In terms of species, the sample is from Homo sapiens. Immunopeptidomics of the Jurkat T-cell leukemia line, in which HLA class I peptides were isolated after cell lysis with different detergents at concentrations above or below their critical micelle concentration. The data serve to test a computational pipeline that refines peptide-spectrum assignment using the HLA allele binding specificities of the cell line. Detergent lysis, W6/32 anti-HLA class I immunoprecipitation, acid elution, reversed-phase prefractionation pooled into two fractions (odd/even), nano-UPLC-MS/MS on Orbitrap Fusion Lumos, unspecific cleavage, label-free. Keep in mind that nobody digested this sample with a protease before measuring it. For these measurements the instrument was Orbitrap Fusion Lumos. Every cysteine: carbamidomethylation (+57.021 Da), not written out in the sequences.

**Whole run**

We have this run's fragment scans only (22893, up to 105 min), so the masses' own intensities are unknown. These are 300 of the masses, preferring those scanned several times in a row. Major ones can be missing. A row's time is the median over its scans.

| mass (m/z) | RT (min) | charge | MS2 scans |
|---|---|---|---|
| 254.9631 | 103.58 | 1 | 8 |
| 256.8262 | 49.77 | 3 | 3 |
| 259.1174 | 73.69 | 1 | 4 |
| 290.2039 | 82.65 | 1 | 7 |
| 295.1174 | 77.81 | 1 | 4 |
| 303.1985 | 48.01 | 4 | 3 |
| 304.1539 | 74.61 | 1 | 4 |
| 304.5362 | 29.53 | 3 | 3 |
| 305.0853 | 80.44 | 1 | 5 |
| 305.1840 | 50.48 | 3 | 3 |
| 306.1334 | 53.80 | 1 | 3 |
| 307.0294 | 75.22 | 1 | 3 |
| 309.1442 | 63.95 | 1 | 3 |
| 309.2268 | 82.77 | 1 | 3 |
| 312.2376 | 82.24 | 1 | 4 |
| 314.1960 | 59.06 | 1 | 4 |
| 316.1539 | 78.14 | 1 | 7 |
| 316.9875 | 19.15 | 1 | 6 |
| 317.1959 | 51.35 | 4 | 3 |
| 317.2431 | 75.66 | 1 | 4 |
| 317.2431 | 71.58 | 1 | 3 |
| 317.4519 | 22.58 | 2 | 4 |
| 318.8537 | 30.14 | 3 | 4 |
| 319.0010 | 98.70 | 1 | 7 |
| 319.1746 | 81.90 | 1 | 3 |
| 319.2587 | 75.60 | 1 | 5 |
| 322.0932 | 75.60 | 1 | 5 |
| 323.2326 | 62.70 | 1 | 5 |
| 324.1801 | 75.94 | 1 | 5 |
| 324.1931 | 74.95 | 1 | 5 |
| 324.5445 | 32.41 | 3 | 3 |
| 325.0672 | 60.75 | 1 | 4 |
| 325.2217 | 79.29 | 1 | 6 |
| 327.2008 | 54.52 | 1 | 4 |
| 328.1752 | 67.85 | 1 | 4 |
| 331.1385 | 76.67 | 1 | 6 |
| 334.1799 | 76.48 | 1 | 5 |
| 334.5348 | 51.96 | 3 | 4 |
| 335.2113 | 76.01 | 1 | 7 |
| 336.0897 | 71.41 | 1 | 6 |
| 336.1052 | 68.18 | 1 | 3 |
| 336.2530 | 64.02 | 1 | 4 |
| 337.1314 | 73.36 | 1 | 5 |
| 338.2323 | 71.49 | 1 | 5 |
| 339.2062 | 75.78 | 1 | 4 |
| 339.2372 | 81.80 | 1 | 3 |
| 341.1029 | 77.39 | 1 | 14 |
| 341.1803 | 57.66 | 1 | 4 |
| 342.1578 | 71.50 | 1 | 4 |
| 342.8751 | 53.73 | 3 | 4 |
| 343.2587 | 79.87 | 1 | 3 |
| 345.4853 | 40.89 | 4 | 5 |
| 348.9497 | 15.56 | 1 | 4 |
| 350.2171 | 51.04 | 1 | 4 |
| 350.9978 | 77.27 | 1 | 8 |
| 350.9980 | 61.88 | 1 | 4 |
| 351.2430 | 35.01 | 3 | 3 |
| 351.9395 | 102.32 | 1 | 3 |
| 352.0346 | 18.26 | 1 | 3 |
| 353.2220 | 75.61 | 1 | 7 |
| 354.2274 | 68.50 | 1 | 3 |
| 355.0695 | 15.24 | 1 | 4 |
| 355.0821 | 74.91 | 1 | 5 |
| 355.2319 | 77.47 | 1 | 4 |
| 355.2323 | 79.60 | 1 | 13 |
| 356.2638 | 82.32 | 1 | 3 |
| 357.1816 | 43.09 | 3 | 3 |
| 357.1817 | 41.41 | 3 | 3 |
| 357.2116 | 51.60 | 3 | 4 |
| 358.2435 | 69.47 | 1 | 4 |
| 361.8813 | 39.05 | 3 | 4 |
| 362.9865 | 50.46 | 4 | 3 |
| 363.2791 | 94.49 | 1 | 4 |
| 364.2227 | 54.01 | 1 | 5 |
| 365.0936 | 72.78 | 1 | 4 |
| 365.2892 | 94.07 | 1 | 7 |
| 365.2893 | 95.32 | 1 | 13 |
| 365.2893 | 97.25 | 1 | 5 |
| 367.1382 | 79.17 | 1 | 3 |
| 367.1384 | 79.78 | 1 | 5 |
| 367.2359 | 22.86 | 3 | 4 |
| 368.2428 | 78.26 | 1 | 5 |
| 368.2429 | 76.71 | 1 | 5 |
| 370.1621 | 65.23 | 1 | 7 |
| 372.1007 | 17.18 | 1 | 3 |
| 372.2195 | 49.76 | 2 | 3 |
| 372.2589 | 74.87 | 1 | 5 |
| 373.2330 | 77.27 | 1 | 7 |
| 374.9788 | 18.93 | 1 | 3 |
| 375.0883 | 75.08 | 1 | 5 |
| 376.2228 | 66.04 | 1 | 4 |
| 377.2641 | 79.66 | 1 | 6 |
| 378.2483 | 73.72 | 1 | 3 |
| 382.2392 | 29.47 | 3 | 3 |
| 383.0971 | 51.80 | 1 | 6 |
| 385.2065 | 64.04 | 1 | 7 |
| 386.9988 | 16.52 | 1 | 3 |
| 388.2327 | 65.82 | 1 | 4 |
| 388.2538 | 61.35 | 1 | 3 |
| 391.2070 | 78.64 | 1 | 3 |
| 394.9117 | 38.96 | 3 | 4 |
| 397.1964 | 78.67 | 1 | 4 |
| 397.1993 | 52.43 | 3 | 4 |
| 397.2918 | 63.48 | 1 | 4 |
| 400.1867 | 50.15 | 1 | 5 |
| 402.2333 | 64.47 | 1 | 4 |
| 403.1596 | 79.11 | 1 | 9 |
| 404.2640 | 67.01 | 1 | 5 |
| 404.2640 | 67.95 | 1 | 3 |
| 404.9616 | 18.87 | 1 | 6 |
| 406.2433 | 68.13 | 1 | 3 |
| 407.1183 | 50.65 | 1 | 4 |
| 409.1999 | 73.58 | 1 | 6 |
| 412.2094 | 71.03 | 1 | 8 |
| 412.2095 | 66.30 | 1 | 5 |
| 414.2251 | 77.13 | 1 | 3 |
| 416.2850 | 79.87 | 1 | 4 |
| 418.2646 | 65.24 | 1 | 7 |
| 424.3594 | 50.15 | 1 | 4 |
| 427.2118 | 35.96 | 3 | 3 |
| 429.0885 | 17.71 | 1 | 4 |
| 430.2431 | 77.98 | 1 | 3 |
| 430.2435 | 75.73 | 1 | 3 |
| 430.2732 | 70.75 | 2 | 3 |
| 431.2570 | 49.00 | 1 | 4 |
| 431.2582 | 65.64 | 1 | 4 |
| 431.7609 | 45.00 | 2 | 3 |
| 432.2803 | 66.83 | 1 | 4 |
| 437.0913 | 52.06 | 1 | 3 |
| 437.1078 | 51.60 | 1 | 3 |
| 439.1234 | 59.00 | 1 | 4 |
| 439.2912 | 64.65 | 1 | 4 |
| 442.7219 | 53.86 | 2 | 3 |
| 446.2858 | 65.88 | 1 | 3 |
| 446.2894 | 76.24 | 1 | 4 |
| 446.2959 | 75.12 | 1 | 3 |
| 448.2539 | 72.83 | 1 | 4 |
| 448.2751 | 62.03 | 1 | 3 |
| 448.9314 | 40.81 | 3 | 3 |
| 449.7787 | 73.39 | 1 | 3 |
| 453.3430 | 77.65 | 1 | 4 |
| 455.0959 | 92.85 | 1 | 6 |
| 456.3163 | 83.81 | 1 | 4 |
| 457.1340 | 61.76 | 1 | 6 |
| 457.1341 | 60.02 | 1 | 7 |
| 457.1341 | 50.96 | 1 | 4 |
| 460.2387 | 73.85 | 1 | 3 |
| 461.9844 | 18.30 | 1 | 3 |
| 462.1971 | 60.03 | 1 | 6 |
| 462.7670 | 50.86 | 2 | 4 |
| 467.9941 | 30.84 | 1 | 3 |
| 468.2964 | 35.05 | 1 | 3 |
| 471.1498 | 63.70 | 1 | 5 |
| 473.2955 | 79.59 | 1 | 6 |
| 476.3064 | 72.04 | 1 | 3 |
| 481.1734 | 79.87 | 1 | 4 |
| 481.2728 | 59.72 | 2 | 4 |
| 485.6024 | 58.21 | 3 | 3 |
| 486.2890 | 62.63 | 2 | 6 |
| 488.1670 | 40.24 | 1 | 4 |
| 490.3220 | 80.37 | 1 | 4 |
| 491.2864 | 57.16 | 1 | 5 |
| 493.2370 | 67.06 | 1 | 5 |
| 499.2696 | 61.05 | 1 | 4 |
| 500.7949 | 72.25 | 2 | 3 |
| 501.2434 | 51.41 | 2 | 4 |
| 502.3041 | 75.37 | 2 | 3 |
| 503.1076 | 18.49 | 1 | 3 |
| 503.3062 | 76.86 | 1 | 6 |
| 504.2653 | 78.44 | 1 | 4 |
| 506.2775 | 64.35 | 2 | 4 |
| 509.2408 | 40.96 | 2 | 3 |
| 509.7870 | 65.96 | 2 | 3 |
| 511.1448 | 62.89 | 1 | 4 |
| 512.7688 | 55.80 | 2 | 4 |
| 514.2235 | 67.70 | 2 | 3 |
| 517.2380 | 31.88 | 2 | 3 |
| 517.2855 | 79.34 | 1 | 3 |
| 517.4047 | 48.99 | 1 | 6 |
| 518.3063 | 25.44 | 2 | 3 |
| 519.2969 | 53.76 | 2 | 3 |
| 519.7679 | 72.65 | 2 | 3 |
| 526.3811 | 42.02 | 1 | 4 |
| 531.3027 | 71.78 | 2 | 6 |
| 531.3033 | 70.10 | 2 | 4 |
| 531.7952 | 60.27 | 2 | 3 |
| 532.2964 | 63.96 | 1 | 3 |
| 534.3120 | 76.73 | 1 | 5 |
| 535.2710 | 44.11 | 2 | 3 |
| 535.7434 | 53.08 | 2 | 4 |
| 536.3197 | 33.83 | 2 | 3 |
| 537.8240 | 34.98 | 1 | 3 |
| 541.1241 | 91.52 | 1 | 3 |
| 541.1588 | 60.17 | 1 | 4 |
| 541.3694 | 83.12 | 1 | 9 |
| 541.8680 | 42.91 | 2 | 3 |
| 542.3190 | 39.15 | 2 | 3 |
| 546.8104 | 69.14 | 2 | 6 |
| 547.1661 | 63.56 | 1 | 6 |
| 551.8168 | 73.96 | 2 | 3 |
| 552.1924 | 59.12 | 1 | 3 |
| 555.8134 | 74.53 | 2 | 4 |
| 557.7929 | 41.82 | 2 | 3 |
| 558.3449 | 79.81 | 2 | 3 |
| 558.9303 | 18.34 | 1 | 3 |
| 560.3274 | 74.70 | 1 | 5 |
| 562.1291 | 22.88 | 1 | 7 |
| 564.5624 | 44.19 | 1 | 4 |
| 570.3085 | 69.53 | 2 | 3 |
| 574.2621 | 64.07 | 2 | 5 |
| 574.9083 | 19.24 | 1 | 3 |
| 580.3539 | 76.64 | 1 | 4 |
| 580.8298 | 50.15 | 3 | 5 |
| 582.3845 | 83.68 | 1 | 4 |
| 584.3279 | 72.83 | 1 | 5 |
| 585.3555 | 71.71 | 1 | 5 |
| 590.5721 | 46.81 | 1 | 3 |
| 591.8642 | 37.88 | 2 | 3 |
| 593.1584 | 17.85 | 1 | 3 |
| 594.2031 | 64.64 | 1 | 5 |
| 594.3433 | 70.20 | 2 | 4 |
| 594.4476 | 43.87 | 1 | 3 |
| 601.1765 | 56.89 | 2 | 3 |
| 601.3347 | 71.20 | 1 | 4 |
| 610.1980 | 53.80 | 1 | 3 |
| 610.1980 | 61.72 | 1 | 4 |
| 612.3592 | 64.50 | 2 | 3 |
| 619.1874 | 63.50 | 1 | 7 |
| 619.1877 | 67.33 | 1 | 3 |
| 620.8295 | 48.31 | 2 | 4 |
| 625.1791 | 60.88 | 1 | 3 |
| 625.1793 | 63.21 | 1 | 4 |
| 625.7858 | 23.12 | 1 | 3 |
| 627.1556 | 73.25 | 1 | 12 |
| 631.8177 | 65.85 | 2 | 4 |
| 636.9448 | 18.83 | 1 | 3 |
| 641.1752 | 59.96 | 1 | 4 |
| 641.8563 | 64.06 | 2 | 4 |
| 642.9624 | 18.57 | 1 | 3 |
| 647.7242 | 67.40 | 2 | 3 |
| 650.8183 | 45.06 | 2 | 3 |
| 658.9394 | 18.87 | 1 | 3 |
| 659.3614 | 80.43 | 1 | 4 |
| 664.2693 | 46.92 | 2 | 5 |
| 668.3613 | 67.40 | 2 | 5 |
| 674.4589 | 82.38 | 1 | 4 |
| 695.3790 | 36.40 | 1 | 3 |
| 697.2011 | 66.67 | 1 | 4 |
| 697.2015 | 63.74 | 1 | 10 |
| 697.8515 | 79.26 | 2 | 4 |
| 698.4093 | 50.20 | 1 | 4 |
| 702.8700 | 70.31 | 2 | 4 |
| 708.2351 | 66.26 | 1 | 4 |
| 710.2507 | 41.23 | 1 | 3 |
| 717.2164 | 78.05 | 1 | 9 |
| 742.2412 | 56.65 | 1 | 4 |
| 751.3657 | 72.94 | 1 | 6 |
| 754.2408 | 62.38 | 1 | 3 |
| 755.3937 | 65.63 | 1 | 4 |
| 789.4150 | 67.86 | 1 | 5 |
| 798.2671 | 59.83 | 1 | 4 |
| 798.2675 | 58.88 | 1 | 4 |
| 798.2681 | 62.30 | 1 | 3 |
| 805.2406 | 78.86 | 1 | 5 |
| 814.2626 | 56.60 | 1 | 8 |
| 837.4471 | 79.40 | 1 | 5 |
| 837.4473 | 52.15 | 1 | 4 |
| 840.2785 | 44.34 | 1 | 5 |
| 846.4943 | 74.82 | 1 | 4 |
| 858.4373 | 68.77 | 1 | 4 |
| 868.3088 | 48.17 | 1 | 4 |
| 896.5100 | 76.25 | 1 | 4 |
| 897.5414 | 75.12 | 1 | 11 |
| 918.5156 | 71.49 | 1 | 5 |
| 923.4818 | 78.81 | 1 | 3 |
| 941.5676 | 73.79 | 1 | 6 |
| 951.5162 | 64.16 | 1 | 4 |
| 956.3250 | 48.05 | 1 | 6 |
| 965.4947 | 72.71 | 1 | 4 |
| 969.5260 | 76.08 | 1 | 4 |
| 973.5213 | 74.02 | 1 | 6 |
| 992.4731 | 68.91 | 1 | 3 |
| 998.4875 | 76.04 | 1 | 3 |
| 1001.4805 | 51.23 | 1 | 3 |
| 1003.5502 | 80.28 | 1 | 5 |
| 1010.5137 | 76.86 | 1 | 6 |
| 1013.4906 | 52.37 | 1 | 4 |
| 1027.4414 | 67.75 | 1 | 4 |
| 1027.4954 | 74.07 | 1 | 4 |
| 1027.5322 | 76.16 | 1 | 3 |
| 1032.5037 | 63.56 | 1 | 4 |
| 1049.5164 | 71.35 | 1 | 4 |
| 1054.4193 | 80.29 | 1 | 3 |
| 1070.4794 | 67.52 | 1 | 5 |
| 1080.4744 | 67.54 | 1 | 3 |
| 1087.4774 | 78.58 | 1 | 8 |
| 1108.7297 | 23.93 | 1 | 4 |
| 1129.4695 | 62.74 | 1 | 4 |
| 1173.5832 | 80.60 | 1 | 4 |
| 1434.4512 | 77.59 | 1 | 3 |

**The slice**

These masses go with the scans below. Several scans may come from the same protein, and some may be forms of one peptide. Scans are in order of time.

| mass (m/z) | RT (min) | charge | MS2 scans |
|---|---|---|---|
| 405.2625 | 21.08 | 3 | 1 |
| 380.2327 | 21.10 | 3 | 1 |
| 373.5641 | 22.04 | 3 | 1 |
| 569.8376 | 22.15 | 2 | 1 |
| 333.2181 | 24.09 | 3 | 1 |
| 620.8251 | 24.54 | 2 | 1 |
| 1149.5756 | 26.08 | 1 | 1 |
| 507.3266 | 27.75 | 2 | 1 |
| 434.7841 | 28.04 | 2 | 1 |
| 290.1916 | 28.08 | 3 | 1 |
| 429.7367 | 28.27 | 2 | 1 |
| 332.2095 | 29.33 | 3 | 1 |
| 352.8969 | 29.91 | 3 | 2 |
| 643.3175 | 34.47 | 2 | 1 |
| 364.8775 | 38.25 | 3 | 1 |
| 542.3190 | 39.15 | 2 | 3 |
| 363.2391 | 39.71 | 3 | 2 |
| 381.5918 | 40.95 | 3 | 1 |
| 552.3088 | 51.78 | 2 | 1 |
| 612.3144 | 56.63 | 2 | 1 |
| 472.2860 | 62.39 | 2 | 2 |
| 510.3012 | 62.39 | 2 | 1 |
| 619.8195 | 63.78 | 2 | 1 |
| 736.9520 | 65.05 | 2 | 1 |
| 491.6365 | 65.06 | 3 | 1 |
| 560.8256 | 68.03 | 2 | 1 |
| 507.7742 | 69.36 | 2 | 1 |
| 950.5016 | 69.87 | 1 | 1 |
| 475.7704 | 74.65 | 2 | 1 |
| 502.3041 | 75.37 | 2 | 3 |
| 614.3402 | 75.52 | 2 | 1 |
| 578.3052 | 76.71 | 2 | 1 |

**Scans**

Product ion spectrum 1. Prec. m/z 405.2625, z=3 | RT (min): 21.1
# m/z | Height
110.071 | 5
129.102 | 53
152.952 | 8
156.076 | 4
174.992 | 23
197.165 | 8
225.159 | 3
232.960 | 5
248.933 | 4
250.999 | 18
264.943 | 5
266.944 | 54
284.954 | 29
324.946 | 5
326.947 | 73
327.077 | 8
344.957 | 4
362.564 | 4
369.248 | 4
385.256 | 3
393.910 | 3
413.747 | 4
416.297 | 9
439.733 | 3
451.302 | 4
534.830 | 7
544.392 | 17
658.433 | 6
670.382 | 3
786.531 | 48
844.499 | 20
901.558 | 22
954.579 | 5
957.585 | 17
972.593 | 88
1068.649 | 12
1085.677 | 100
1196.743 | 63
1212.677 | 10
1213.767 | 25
Rank 1: KIADGGKKLRK
Certainty: confident, 99%
Peak assignments:
ion	m/z
y10	1085.68
y9	972.59
y1-H2O	129.10
y7	786.53
p	1213.77
y8	901.56
y4	544.39
y10-NH3	1068.65
y3	416.30
y10-NH3++	534.83
y9-H2O	954.58
y10+++	362.56
b2-NH3	225.16
b7	670.38
y7-NH3++	385.26

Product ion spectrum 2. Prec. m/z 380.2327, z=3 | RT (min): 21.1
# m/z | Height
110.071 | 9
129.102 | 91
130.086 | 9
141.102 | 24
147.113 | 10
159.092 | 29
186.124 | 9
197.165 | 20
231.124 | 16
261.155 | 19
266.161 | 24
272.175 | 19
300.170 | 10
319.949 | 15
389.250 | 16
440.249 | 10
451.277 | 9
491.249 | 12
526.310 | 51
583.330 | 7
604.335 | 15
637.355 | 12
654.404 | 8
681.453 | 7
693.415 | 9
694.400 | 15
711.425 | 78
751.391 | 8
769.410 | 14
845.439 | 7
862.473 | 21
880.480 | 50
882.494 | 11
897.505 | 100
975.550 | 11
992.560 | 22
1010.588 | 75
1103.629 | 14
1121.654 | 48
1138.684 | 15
Rank 1: KLWGKHKNK
Certainty: confident, 99%
Peak assignments:
ion	m/z
y7	897.51
y1-H2O	129.10
y6	711.43
y8	1010.59
y4	526.31
y7-NH3	880.48
imm W	159.09
internal-KH	266.16
y2	261.16
internal-LW-CO	272.18
y3	389.25
p	1138.68
y6-NH3	694.40
b8-NH3	975.55
y1	147.11
internal-LW	300.17
imm H	110.07
internal-GKHK	451.28
internal-GK	186.12
y1-NH3	130.09
y5	654.40

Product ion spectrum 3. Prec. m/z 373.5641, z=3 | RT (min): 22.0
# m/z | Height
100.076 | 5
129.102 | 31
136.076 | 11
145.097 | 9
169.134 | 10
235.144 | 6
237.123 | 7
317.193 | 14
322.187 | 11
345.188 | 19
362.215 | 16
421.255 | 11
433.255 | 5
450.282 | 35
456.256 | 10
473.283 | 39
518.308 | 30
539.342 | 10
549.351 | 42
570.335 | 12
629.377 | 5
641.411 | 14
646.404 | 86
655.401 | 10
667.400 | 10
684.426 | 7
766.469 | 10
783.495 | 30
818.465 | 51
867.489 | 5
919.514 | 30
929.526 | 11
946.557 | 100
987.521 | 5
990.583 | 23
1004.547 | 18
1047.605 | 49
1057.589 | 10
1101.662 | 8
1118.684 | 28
Rank 1: RTSKPVFRK
Certainty: confident, 99%
Peak assignments:
ion	m/z
y5	646.40
y4	549.35
b4	473.28
y3	450.28
y1-H2O	129.10
p	1118.68
b3	345.19
a3	317.19
b5	570.34
b4-NH3	456.26
y3-NH3	433.26
y5-NH3	629.38

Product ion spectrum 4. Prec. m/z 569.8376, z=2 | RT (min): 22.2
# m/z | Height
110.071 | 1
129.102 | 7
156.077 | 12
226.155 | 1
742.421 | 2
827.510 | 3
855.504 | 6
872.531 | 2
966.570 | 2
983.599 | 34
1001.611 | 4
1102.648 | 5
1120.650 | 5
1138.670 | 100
Rank 1: RLSEKQLKH
Certainty: probable, 90%
Peak assignments:
ion	m/z
p	1138.67
b8	983.60
y1	156.08
b7	855.50
a7	827.51
b6	742.42
b8-NH3	966.57
imm H	110.07

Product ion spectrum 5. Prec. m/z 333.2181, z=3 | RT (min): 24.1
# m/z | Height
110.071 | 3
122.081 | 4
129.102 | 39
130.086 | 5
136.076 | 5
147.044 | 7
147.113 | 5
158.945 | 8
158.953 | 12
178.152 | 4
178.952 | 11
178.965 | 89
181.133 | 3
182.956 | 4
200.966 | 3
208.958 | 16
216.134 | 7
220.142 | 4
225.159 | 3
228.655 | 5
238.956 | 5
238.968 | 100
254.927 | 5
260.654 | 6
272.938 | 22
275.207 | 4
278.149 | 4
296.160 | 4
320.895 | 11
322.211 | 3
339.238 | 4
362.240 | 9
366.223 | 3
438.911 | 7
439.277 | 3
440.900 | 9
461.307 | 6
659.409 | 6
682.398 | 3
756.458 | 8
Rank 1: KLPPTVSKK
Certainty: probable, 90%
Peak assignments:
ion	m/z
y1-H2O	129.10
y3	362.24
y7	756.46
y4	461.31
y6	659.41
y1	147.11
y1-NH3	130.09
y2	275.21
b3	339.24
b3-NH3	322.21
b2-NH3	225.16

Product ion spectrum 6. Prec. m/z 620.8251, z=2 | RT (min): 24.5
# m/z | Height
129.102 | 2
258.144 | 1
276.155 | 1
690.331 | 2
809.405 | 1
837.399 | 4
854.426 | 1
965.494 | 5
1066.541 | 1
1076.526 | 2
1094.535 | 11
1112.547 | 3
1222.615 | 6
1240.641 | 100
Rank 1: RAYNGQFKEK
Certainty: probable, 90%
Peak assignments:
ion	m/z
p	1240.64
b9	1094.54
b8	965.49
b7	837.40
b6	690.33
y1-H2O	129.10
b9-H2O	1076.53
y2	276.16
a9	1066.54
a7	809.41
y2-H2O	258.14

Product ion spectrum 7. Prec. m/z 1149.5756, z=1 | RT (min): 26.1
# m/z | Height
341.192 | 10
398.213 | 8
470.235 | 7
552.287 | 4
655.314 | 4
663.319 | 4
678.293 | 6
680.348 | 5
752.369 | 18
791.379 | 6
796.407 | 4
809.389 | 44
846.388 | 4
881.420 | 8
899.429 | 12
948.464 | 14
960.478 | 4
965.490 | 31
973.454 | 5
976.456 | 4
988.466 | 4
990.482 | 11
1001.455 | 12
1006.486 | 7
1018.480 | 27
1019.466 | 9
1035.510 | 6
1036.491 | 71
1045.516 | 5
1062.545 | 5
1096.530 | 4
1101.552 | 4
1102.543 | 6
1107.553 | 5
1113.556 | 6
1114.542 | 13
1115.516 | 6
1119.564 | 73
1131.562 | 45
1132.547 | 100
Rank 1: SPRGPGQGSGHL
Certainty: confident, 99%
Peak assignments:
ion	m/z
p-NH3	1132.55
p-H2O	1131.56
y9	809.39
y10	965.49
b11	1018.48
y8	752.37
y10-NH3	948.46
b11-NH3	1001.46
a11	990.48
b3	341.19
b10	881.42
b4	398.21
y5	470.24
y9-H2O	791.38
y11-NH3	1045.52
b7	680.35
y11	1062.55
b6	552.29
y7	655.31
b7-NH3	663.32

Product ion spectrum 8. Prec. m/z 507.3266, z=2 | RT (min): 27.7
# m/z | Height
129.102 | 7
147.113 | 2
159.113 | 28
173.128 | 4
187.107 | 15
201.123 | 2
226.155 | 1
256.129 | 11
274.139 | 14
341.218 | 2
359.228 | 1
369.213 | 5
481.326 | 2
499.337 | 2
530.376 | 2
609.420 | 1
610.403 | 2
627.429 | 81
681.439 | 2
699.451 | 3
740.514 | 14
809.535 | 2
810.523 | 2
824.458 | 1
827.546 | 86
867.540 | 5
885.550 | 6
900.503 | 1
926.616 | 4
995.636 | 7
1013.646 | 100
Rank 1: SVSLPVRKK
Certainty: confident, 99%
Peak assignments:
ion	m/z
p	1013.65
y7	827.55
y5	627.43
a2	159.11
b2	187.11
b3	274.14
y6	740.51
b3-H2O	256.13
y1-H2O	129.10
b8	867.54
b4-H2O	369.21
internal-SL-CO	173.13
y8	926.62
y7-H2O	809.54
y7-NH3	810.52
y1	147.11
y5-NH3	610.40
internal-PVRK	481.33
y4	530.38
internal-SL	201.12

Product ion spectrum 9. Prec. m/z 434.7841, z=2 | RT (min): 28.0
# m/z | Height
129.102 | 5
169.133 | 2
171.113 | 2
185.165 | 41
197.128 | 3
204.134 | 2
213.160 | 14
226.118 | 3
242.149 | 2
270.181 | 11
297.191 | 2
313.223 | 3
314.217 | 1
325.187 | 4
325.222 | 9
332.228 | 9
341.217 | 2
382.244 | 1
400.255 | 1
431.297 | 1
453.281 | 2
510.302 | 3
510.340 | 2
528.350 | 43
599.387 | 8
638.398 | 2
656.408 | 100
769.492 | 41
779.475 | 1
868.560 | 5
Rank 1: VLGAPVKGK
Certainty: confident, 99%
Peak assignments:
ion	m/z
y7	656.41
y5	528.35
a2	185.17
y8	769.49
b2	213.16
b3	270.18
internal-PVK	325.22
y3	332.23
y6	599.39
p	868.56
y1-H2O	129.10
internal-GAPV	325.19
internal-GAP	226.12
a4	313.22
internal-PV	197.13
internal-LG	171.11
y2	204.13
internal-LGA	242.15
internal-PV-CO	169.13
b4	341.22
y4	431.30
y3-H2O	314.22
internal-PVKG	382.24

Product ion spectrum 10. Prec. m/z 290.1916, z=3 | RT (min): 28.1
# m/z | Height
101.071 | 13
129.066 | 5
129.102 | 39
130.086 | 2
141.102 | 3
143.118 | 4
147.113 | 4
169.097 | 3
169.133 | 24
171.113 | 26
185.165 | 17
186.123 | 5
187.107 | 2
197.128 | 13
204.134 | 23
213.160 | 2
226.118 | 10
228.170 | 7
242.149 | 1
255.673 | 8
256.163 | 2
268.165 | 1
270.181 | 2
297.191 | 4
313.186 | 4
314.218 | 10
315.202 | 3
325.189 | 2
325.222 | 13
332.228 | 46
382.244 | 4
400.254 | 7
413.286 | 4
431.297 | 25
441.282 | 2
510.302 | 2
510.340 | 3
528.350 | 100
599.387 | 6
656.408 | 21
The same neutral mass as scan 9, at another charge and at about the same time. The peaks in common include scan 9's b2, b3, y2, y3, y4, y5, y6 and y7.
Rank 1: VLGAPVKGK
Certainty: confident, 99%
Peak assignments:
ion	m/z
y5	528.35
y3	332.23
y1-H2O	129.10
internal-LG	171.11
y4	431.30
internal-PV-CO	169.13
y2	204.13
y7	656.41
a2	185.17
internal-PVK	325.22
internal-GA-CO	101.07
internal-PV	197.13
y3-H2O	314.22
internal-GAP	226.12
internal-VK	228.17
y6	599.39
internal-GA	129.07
y2-H2O	186.12
internal-PVKG	382.24
internal-LG-CO	143.12
y4-H2O	413.29
y1	147.11
internal-AP	169.10
y3-NH3	315.20
internal-AP-CO	141.10
y1-NH3	130.09
b2	213.16
internal-GAPV	325.19
y5-NH3++	256.16
b3	270.18
y2-NH3	187.11
internal-LGA	242.15
internal-APV	268.17

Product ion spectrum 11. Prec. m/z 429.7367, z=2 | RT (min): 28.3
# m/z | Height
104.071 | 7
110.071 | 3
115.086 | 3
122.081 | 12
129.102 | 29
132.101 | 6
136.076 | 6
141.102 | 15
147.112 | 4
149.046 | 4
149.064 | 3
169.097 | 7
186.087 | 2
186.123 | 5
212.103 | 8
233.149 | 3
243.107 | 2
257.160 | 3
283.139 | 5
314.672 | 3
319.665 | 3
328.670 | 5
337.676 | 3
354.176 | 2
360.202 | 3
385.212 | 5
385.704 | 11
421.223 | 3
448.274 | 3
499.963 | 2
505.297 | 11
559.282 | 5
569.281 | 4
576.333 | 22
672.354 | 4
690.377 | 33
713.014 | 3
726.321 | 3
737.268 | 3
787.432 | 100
Rank 1: APNAGKSTL
Certainty: confident, 99%
Peak assignments:
ion	m/z
y8	787.43
y7	690.38
y6	576.33
a2	141.10
y8-NH3++	385.70
y5	505.30
internal-PN	212.10
b2	169.10
y1	132.10
internal-GK	186.12
b3	283.14
y8-H2O++	385.21
p-NH3++	421.22
y4	448.27
y2	233.15
internal-AGK	257.16
b4	354.18
internal-NA	186.09
internal-NAG	243.11

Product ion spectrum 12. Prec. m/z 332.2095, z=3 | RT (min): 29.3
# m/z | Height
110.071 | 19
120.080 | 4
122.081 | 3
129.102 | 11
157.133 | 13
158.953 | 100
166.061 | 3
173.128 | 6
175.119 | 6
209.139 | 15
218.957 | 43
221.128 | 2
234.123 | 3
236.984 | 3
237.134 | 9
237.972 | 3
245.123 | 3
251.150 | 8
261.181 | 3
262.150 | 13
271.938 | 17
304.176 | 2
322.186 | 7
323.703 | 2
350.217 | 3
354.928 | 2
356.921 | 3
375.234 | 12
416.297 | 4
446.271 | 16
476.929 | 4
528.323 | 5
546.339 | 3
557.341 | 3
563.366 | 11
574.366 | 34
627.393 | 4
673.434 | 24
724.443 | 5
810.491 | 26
Rank 1: ALHVKALSR
Certainty: confident, 99%
Peak assignments:
ion	m/z
y5	574.37
y7	810.49
y6	673.43
imm H	110.07
y4	446.27
a2	157.13
y2	262.15
y3	375.23
b3	322.19
y1	175.12
y5-NH3	557.34
internal-LHV	350.22
y2-NH3	245.12
b3-H2O	304.18

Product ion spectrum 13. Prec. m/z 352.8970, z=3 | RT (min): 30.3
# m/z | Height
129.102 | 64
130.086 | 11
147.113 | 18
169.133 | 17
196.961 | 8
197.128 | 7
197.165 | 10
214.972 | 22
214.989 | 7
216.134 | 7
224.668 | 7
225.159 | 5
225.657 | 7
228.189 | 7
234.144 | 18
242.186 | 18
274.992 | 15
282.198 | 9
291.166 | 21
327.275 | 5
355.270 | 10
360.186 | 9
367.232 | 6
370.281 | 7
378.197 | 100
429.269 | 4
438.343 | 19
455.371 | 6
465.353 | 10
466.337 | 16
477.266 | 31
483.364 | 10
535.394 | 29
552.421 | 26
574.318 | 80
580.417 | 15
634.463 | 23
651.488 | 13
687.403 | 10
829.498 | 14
Rank 1: KLKIPVSGSK
Certainty: confident, 99%
Peak assignments:
ion	m/z
y4	378.20
y6	574.32
y1-H2O	129.10
y5	477.27
a5	552.42
y3	291.17
y2	234.14
y1	147.11
b2	242.19
internal-PV-CO	169.13
b4-NH3	466.34
b5	580.42
y1-NH3	130.09
y7	687.40
internal-LKI	355.27
b4	483.36
b4-H2O	465.35
b5-NH3++	282.20
y4-H2O	360.19
y2-H2O	216.13
internal-PV	197.13
b3	370.28
a4	455.37
b2-NH3	225.16

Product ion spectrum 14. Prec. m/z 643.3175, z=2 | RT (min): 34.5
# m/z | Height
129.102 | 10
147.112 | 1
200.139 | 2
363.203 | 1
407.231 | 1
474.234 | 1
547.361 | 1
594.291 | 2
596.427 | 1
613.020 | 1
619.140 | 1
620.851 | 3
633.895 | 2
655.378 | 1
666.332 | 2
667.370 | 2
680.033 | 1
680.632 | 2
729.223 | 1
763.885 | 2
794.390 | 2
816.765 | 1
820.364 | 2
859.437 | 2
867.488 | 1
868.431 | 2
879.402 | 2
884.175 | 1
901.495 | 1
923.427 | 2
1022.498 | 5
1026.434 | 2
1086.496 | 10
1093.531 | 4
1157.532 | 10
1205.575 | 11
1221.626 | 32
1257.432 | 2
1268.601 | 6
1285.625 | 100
Rank 1: KAYEQAGMM[+15.9949]LK
Certainty: confident, 99%
Peak assignments:
ion	m/z
p	1285.63
y1-H2O	129.10
y10	1157.53
y9	1086.50
y9-CH4SO	1022.50
y10-CH4SO	1093.53
b9	1026.43
y8	923.43
y7	794.39
y8-CH4SO	859.44
y6	666.33
b8	879.40
b2	200.14
y1	147.11
y3	407.23
b3	363.20
b4-H2O	474.23

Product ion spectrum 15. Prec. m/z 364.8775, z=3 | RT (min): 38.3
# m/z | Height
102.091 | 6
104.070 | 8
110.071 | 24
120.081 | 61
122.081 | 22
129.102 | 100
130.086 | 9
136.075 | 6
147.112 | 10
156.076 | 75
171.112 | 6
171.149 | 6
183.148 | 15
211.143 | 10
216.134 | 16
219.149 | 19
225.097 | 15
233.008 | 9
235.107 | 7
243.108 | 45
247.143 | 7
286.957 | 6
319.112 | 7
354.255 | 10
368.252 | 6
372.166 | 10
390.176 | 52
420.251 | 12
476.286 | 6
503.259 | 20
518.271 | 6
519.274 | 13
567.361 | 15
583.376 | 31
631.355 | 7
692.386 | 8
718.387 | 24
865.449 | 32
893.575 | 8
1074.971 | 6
Rank 1: KVFSKIFSH
Certainty: confident, 99%
Peak assignments:
ion	m/z
y1	156.08
imm F	120.08
y3	390.18
y2	243.11
y7	865.45
imm H	110.07
y6	718.39
y4	503.26
internal-VF-CO	219.15
internal-SK	216.13
y2-H2O	225.10
y3-H2O	372.17
b2-NH3	211.14
internal-FS	235.11
internal-VF	247.14
y5	631.36
internal-FSKI	476.29

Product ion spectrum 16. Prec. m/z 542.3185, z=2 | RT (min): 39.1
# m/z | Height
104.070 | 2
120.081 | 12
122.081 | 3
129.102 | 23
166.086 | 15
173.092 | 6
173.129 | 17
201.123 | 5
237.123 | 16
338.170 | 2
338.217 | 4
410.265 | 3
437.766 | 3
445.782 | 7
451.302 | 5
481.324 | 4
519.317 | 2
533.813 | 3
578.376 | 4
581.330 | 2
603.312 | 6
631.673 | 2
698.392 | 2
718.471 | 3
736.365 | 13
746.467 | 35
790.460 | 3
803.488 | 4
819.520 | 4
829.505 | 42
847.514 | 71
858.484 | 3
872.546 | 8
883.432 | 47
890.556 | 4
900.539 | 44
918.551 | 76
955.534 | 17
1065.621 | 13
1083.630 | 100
Rank 1: KPRVPPATAF
Certainty: confident, 99%
Peak assignments:
ion	m/z
p	1083.63
b9	918.55
b8	847.51
b9-H2O	900.54
b8-H2O	829.51
b7	746.47
y9	955.53
y2	237.12
y1	166.09
imm F	120.08
y6	603.31
internal-AT	173.09
a8	819.52
b4	481.32
a9	890.56
b6++	338.22
b5	578.38
y8	858.48
a7	718.47
y3	338.17

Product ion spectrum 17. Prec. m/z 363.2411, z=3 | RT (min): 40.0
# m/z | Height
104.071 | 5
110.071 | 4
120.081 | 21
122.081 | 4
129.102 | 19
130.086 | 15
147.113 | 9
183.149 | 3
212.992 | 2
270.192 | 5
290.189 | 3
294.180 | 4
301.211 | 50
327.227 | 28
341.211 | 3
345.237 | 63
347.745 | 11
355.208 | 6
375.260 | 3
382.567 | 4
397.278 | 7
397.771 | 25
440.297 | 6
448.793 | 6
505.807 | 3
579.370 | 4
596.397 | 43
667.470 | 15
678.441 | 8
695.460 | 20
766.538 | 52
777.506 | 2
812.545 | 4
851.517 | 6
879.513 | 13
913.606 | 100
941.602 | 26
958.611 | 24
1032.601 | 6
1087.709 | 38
Rank 1: RLLGRVVFK
Certainty: confident, 99%
Peak assignments:
ion	m/z
a8	913.61
b5	596.40
p	1087.71
b8	941.60
b7++	397.77
imm F	120.08
b6	695.46
y1-H2O	129.10
y1-NH3	130.09
a6	667.47
y1	147.11
b6-NH3	678.44
b4	440.30
b2	270.19
b5-NH3	579.37
y2	294.18
b5-NH3++	290.19
b7-NH3	777.51

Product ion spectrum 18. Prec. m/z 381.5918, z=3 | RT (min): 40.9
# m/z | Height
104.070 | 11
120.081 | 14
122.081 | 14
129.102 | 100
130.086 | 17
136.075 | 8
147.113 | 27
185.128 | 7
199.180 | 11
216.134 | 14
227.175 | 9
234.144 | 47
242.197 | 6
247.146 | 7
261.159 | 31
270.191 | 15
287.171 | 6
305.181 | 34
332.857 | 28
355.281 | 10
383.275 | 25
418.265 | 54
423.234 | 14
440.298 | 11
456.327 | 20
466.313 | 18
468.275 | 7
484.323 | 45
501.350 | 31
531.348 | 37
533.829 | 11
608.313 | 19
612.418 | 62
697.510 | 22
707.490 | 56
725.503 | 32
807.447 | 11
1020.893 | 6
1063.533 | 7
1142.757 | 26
Rank 1: RLLTKLLASK
Certainty: confident, 99%
Peak assignments:
ion	m/z
y1-H2O	129.10
b5	612.42
b6-H2O	707.49
y4	418.27
y2	234.14
b4	484.32
y5	531.35
y3	305.18
b6	725.50
y1	147.11
p	1142.76
b3	383.28
a6	697.51
a4	456.33
b4-H2O	466.31
y1-NH3	130.09
b2	270.19
y2-H2O	216.13
internal-LL-CO	199.18
a3	355.28
internal-LL	227.18
internal-LA	185.13
a2	242.20
y3-H2O	287.17

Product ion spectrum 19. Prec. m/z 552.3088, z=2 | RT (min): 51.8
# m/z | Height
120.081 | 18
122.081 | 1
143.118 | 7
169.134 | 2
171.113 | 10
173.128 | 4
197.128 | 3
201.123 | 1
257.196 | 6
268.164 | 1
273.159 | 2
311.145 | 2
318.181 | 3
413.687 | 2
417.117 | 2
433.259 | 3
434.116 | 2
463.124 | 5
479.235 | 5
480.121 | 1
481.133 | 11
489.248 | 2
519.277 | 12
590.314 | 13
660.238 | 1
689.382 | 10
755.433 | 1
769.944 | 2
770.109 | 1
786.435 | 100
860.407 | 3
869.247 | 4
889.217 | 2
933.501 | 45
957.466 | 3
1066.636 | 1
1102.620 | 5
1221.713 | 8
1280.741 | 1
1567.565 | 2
Rank 1: AVFPVAPTSSK
Certainty: confident, 99%
Peak assignments:
ion	m/z
y8	786.44
y9	933.50
imm F	120.08
y6	590.31
y5	519.28
b2	171.11
y7	689.38
a2	143.12
internal-PV	197.13
b3	318.18
internal-PV-CO	169.13
internal-PVA	268.16

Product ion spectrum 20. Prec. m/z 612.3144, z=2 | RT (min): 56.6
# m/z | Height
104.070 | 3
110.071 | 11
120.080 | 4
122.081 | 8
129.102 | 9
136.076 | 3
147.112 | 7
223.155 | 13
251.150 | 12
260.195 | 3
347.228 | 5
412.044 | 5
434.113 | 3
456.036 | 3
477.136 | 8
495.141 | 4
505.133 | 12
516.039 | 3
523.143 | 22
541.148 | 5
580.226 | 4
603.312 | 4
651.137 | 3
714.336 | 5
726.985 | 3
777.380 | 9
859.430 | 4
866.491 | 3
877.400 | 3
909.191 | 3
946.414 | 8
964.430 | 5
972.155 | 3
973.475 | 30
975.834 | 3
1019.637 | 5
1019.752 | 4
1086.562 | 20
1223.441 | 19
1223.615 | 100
Rank 1: HLNYWYSLK
Certainty: confident, 99%
Peak assignments:
ion	m/z
p	1223.62
y7	973.48
y8	1086.56
a2	223.16
b2	251.15
imm H	110.07
y1-H2O	129.10
b7-H2O	946.41
y1	147.11
b5	714.34
b7	964.43
y3	347.23
p-H2O++	603.31
y6	859.43
y2	260.20
b6	877.40
imm Y	136.08

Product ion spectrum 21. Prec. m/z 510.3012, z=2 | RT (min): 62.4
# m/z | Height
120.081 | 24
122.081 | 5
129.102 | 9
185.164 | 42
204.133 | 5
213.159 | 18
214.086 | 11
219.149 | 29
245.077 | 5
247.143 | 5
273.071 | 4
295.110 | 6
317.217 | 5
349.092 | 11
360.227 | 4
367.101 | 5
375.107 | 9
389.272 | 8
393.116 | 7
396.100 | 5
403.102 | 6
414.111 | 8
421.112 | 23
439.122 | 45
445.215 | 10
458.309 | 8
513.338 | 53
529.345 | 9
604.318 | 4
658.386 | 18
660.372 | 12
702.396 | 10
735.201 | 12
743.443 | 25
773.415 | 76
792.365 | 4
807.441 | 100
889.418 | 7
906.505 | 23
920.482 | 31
Rank 1: IVFM[+15.9949]PVIGK
Certainty: confident, 99%
Peak assignments:
ion	m/z
y7	807.44
y5	513.34
a2	185.16
y7-CH4SO	743.44
imm F	120.08
y8	906.51
b2	213.16
y6	660.37
y1-H2O	129.10
internal-FM[+15.9949]	295.11
y2	204.13
y3	317.22
b3	360.23
b5	604.32
Probably co-isolated: VFDEAIRAV/2 at m/z 510.28, with b2 247.14, y4 458.31, y5 529.35, y6 658.39, y7 773.42, y8 920.48

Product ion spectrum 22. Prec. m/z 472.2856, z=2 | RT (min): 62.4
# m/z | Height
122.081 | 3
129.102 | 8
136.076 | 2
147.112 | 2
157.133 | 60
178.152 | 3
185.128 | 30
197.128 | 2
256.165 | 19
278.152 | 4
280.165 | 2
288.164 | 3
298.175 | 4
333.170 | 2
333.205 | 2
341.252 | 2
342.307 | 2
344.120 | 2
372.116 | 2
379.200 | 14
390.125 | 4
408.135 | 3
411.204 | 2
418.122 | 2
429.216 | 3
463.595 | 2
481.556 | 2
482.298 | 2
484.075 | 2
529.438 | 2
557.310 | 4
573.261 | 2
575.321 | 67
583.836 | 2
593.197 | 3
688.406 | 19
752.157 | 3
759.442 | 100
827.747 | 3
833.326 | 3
Rank 1: AIALPVTMK
Certainty: confident, 99%
Peak assignments:
ion	m/z
y7	759.44
y5	575.32
a2	157.13
b2	185.13
y6	688.41
b3	256.17
y3	379.20
y1-H2O	129.10
y5-H2O	557.31
y2	278.15
internal-PVT	298.18
internal-PVTM	429.22
y5++	288.16
internal-PV	197.13
internal-PVT-H2O	280.17
y1	147.11

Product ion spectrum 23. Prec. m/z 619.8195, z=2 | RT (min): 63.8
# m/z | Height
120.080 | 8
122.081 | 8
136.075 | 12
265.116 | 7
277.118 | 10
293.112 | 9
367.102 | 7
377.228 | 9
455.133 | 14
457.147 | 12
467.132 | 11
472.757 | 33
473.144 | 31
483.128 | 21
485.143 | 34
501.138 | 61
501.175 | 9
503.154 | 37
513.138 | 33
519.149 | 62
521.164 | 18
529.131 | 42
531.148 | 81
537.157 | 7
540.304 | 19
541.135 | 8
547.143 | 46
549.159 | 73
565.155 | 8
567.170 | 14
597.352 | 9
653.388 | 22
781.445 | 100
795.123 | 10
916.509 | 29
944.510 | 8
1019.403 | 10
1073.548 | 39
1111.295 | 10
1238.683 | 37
Rank 1: FRVHLQYEF
Certainty: probable, 85%
Competing matches: something unlisted (unlikely, 15%)
Peak assignments:
ion	m/z
b6	781.45
b8	1073.55
b7++	472.76
a7	916.51
b5	653.39
b4	540.30
imm Y	136.08
y2-H2O	277.12
b7	944.51
imm F	120.08

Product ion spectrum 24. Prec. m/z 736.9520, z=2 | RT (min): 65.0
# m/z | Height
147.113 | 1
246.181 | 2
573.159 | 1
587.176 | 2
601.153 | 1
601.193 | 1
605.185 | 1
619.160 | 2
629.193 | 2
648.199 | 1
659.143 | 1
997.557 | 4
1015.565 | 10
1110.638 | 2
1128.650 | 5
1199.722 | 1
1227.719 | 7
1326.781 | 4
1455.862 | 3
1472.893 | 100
Rank 1: RVFIGNLNTLVVK
Certainty: probable, 90%
Peak assignments:
ion	m/z
p	1472.89
b9	1015.57
b11	1227.72
b10	1128.65
b9-H2O	997.56
b12	1326.78
y2	246.18
b10-H2O	1110.64
y1	147.11
y11-H2O	1199.72

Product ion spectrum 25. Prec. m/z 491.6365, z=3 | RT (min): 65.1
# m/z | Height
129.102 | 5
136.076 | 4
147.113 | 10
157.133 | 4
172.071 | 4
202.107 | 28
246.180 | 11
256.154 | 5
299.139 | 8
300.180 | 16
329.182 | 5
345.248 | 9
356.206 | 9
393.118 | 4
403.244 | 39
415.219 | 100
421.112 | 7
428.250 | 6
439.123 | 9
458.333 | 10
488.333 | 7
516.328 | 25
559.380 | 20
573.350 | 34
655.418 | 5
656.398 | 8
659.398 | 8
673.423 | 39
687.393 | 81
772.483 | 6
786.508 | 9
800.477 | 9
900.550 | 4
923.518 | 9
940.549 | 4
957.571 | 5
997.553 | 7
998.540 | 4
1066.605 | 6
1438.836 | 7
Rank 1: RVFIGNLNTLVVK
Certainty: confident, 99%
Peak assignments:
ion	m/z
b6	687.39
y6	673.42
b3	403.24
b5	573.35
b4	516.33
y5	559.38
y2	246.18
y4	458.33
y1	147.11
y7	786.51
b7	800.48
y3	345.25
y6-NH3	656.40
a6	659.40
a4	488.33
b9-H2O	997.55
a7	772.48
internal-NTLV	428.25
y1-H2O	129.10
internal-LNT	329.18
y6-H2O	655.42
y9	957.57
internal-GN	172.07
b9-NH3	998.54
y9-NH3	940.55
y8	900.55

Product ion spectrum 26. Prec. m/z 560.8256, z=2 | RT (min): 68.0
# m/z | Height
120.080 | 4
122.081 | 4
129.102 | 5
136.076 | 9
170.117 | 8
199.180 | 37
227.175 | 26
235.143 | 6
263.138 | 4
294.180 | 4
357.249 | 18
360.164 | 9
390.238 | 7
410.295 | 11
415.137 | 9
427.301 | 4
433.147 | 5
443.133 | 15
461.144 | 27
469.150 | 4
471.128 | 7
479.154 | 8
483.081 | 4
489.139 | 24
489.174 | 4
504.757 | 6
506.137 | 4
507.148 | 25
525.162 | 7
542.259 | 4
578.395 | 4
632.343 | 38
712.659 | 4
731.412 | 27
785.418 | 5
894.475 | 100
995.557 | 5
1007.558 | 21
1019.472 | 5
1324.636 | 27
Rank 1: ILYVGSMPLK
Certainty: confident, 99%
Peak assignments:
ion	m/z
y8	894.48
y6	632.34
a2	199.18
y7	731.41
b2	227.18
y9	1007.56
y3	357.25
imm Y	136.08
b3	390.24
internal-YV-CO	235.14
y1-H2O	129.10
internal-YV	263.14

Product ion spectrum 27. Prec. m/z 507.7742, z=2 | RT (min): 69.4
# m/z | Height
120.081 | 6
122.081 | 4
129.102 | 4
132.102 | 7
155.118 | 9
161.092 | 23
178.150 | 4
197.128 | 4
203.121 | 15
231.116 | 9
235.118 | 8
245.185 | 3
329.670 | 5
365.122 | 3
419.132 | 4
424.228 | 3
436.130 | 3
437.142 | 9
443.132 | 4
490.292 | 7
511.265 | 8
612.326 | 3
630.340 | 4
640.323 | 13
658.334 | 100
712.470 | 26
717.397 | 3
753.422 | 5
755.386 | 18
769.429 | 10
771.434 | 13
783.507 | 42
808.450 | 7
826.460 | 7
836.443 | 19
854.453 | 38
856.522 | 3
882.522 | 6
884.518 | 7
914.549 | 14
Rank 1: HPYLFPVAA
Certainty: probable, 90%
Peak assignments:
ion	m/z
b5	658.33
b7	854.45
y2	161.09
b7-H2O	836.44
b6	755.39
b5-H2O	640.32
b4	511.27
b2	235.12
a7	826.46
imm F	120.08
b5++	329.67
a5	630.34
internal-PV	197.13
internal-PYLFPV	717.40

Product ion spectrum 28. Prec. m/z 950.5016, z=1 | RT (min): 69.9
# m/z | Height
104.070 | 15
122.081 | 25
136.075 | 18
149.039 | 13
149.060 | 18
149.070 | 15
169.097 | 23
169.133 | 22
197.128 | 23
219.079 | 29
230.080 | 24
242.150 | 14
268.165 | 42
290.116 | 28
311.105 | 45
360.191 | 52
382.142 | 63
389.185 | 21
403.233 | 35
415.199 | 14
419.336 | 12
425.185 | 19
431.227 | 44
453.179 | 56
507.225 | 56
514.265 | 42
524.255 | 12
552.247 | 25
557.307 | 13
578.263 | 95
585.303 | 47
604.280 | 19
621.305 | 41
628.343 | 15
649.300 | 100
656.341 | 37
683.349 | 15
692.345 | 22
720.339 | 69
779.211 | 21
Rank 1: APVYM[+15.9949]AAVL
Certainty: probable, 85%
Competing matches: APVYM[+15.9949]AAVI (unlikely, 15%)
I/L variants: identical fragment masses.
Peak assignments for the first candidate:
ion	m/z
b6	649.30
b5	578.26
b7	720.34
internal-YM[+15.9949]A	382.14
internal-YM[+15.9949]AA	453.18
internal-PVYM[+15.9949]	507.23
internal-PVY	360.19
b6-CH4SO	585.30
b4	431.23
b3	268.17
b5-CH4SO	514.27
a6	621.31
b7-CH4SO	656.34
a4	403.23
internal-M[+15.9949]AA	290.12
b2	169.10
a7	692.35
internal-M[+15.9949]AAV	389.19
imm Y	136.08
y6	683.35
internal-AAV	242.15

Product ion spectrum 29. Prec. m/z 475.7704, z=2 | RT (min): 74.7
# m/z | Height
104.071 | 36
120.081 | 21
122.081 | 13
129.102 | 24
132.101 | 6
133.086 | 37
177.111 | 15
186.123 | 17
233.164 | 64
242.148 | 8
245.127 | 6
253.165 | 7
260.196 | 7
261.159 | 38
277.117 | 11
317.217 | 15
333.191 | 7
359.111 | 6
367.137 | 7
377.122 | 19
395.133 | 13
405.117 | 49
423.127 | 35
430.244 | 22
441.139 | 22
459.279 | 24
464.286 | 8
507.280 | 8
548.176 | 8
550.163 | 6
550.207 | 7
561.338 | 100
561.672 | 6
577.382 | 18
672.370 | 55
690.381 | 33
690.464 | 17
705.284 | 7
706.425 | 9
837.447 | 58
Rank 1: IFEPFGKI
Certainty: confident, 99%
Peak assignments:
ion	m/z
y5	561.34
a2	233.16
y7	837.45
y6-H2O	672.37
b2	261.16
y6	690.38
internal-PFGK	430.24
imm F	120.08
internal-GK	186.12
y3	317.22
internal-FE	277.12
y4	464.29
y2	260.20
internal-FGK	333.19
internal-PF	245.13
y1	132.10

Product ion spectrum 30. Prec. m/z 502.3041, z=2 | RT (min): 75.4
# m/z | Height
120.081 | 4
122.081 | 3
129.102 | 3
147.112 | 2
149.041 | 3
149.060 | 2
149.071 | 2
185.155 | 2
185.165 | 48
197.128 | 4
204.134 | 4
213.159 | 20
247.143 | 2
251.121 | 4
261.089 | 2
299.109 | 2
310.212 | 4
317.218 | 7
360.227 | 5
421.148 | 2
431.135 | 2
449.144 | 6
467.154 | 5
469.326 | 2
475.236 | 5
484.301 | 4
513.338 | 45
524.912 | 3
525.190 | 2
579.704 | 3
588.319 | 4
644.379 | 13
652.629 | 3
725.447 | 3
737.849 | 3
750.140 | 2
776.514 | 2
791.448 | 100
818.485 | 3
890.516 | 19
Against scan 21, the neutral mass is about 15.99 Da lighter. Shared peaks include that scan's b2, b3, y2, y3 and y5. Moved by the same mass: scan 21's b5 to 588.32, y6 to 644.38, y7 to 791.45, y8 to 890.52.
Rank 1: IVFMPVIGK
Certainty: confident, 99%
Peak assignments:
ion	m/z
y7	791.45
a2	185.17
y5	513.34
b2	213.16
y8	890.52
y6	644.38
y3	317.22
b3	360.23
internal-VFMP	475.24
internal-PV	197.13
b5	588.32
internal-PVI	310.21
y2	204.13
imm F	120.08
y1-H2O	129.10
internal-VF	247.14
y1	147.11

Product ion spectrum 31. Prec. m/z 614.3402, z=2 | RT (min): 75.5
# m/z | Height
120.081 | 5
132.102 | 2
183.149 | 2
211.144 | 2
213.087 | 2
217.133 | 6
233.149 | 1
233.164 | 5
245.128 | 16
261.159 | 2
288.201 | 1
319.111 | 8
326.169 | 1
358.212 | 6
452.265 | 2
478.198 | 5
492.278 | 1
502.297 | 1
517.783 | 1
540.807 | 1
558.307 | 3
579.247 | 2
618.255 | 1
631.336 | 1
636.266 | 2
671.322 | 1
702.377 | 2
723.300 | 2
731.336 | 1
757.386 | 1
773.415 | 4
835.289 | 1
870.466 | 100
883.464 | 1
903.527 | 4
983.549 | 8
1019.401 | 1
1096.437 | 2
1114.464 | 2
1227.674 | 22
Rank 1: FPIPAAEVDRL
Certainty: confident, 99%
Peak assignments:
ion	m/z
y8	870.47
p	1227.67
b2	245.13
y9	983.55
b3	358.21
a2	217.13
imm F	120.08
y7	773.42
internal-PI	211.14
internal-PI-CO	183.15
y1	132.10
y6	702.38
y4	502.30
y9++	492.28
y10++	540.81
y5	631.34
y2	288.20

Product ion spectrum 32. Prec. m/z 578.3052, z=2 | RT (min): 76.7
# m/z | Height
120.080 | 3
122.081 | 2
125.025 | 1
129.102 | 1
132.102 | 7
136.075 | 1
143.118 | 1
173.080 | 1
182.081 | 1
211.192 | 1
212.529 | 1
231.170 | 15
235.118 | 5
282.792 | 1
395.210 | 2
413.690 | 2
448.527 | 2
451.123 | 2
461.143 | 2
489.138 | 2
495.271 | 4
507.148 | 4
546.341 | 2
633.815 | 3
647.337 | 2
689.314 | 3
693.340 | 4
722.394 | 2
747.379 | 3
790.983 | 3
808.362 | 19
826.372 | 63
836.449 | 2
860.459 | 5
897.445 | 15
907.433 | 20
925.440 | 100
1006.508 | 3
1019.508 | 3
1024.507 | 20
Rank 1: HPLFSEDVVL
Certainty: confident, 99%
Peak assignments:
ion	m/z
b8	925.44
b7	826.37
b9	1024.51
b8-H2O	907.43
b7-H2O	808.36
a8	897.45
y2	231.17
y1	132.10
b2	235.12
b4	495.27
b6-H2O	693.34
internal-PLFSED	689.31
imm F	120.08
b7++	413.69

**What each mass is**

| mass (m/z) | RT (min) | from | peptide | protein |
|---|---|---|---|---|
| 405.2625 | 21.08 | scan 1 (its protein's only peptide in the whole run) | KIADGGKKLRK | ARHGAP15 (rests on one peptide) |
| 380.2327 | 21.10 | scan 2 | KLWGKHKNK | ELF2 |
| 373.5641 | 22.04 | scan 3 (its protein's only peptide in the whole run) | RTSKPVFRK | TMEM126A (rests on one peptide) |
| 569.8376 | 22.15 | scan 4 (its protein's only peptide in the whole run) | RLSEKQLKH | SPDL1 (rests on one peptide) |
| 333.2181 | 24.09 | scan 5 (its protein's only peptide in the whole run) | KLPPTVSKK | SPTY2D1 (rests on one peptide) |
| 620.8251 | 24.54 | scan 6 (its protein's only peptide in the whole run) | RAYNGQFKEK | ATP8B3 (rests on one peptide) |
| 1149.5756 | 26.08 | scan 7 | SPRGPGQGSGHL | ACAP1 |
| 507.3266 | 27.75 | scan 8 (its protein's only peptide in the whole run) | SVSLPVRKK | CENPI (rests on one peptide) |
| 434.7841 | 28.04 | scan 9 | VLGAPVKGK | DDX56 |
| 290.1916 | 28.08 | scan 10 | VLGAPVKGK | DDX56 |
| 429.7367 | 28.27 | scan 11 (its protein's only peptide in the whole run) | APNAGKSTL | ERAL1 (rests on one peptide) |
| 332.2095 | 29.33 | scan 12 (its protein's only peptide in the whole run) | ALHVKALSR | LETMD1 (rests on one peptide) |
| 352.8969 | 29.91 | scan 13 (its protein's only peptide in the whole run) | KLKIPVSGSK | COA1 (rests on one peptide) |
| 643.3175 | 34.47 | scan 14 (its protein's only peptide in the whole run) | KAYEQAGMM[+15.9949]LK | NAPG (rests on one peptide) |
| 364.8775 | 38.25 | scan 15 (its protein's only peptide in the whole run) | KVFSKIFSH | CYP26B1 (rests on one peptide) |
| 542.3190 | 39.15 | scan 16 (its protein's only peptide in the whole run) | KPRVPPATAF | MTR (rests on one peptide) |
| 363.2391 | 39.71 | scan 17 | RLLGRVVFK | SMYD3 |
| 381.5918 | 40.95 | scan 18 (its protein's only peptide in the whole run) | RLLTKLLASK | FEM1C (rests on one peptide) |
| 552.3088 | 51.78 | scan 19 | AVFPVAPTSSK | UBAP2L |
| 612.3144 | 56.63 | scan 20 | HLNYWYSLK | ABCG1 (or a close relative) |
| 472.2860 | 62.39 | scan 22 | AIALPVTMK | ELF2 |
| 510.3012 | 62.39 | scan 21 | IVFM[+15.9949]PVIGK | TFIP11 |
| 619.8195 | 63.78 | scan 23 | FRVHLQYEF | FMNL3 (or a close relative) |
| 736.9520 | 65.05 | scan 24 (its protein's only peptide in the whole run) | RVFIGNLNTLVVK | HNRNPCL1 (or a close relative) (rests on one peptide) |
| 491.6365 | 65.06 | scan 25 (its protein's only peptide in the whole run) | RVFIGNLNTLVVK | HNRNPCL1 (or a close relative) (rests on one peptide) |
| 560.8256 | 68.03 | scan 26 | ILYVGSMPLK | EXOSC1 |
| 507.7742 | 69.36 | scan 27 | HPYLFPVAA | CHD3 (or a close relative) |
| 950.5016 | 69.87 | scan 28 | APVYM[+15.9949]AAVL | H2AC18 (or a close relative) |
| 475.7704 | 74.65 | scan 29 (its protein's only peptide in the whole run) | IFEPFGKI | RBM23 (rests on one peptide) |
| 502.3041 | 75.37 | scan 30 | IVFMPVIGK | TFIP11 |
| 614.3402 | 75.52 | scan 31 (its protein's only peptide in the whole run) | FPIPAAEVDRL | NR2C2AP (rests on one peptide) |
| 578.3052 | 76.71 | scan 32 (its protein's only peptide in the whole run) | HPLFSEDVVL | SNX8 (rests on one peptide) |

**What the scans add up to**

- Scans 2 and 22: 2 peptides of ETS-related transcription factor Elf-2 (ELF2, Q15723). These scans cover residues 248-256 and 576-584 of its 593 residues.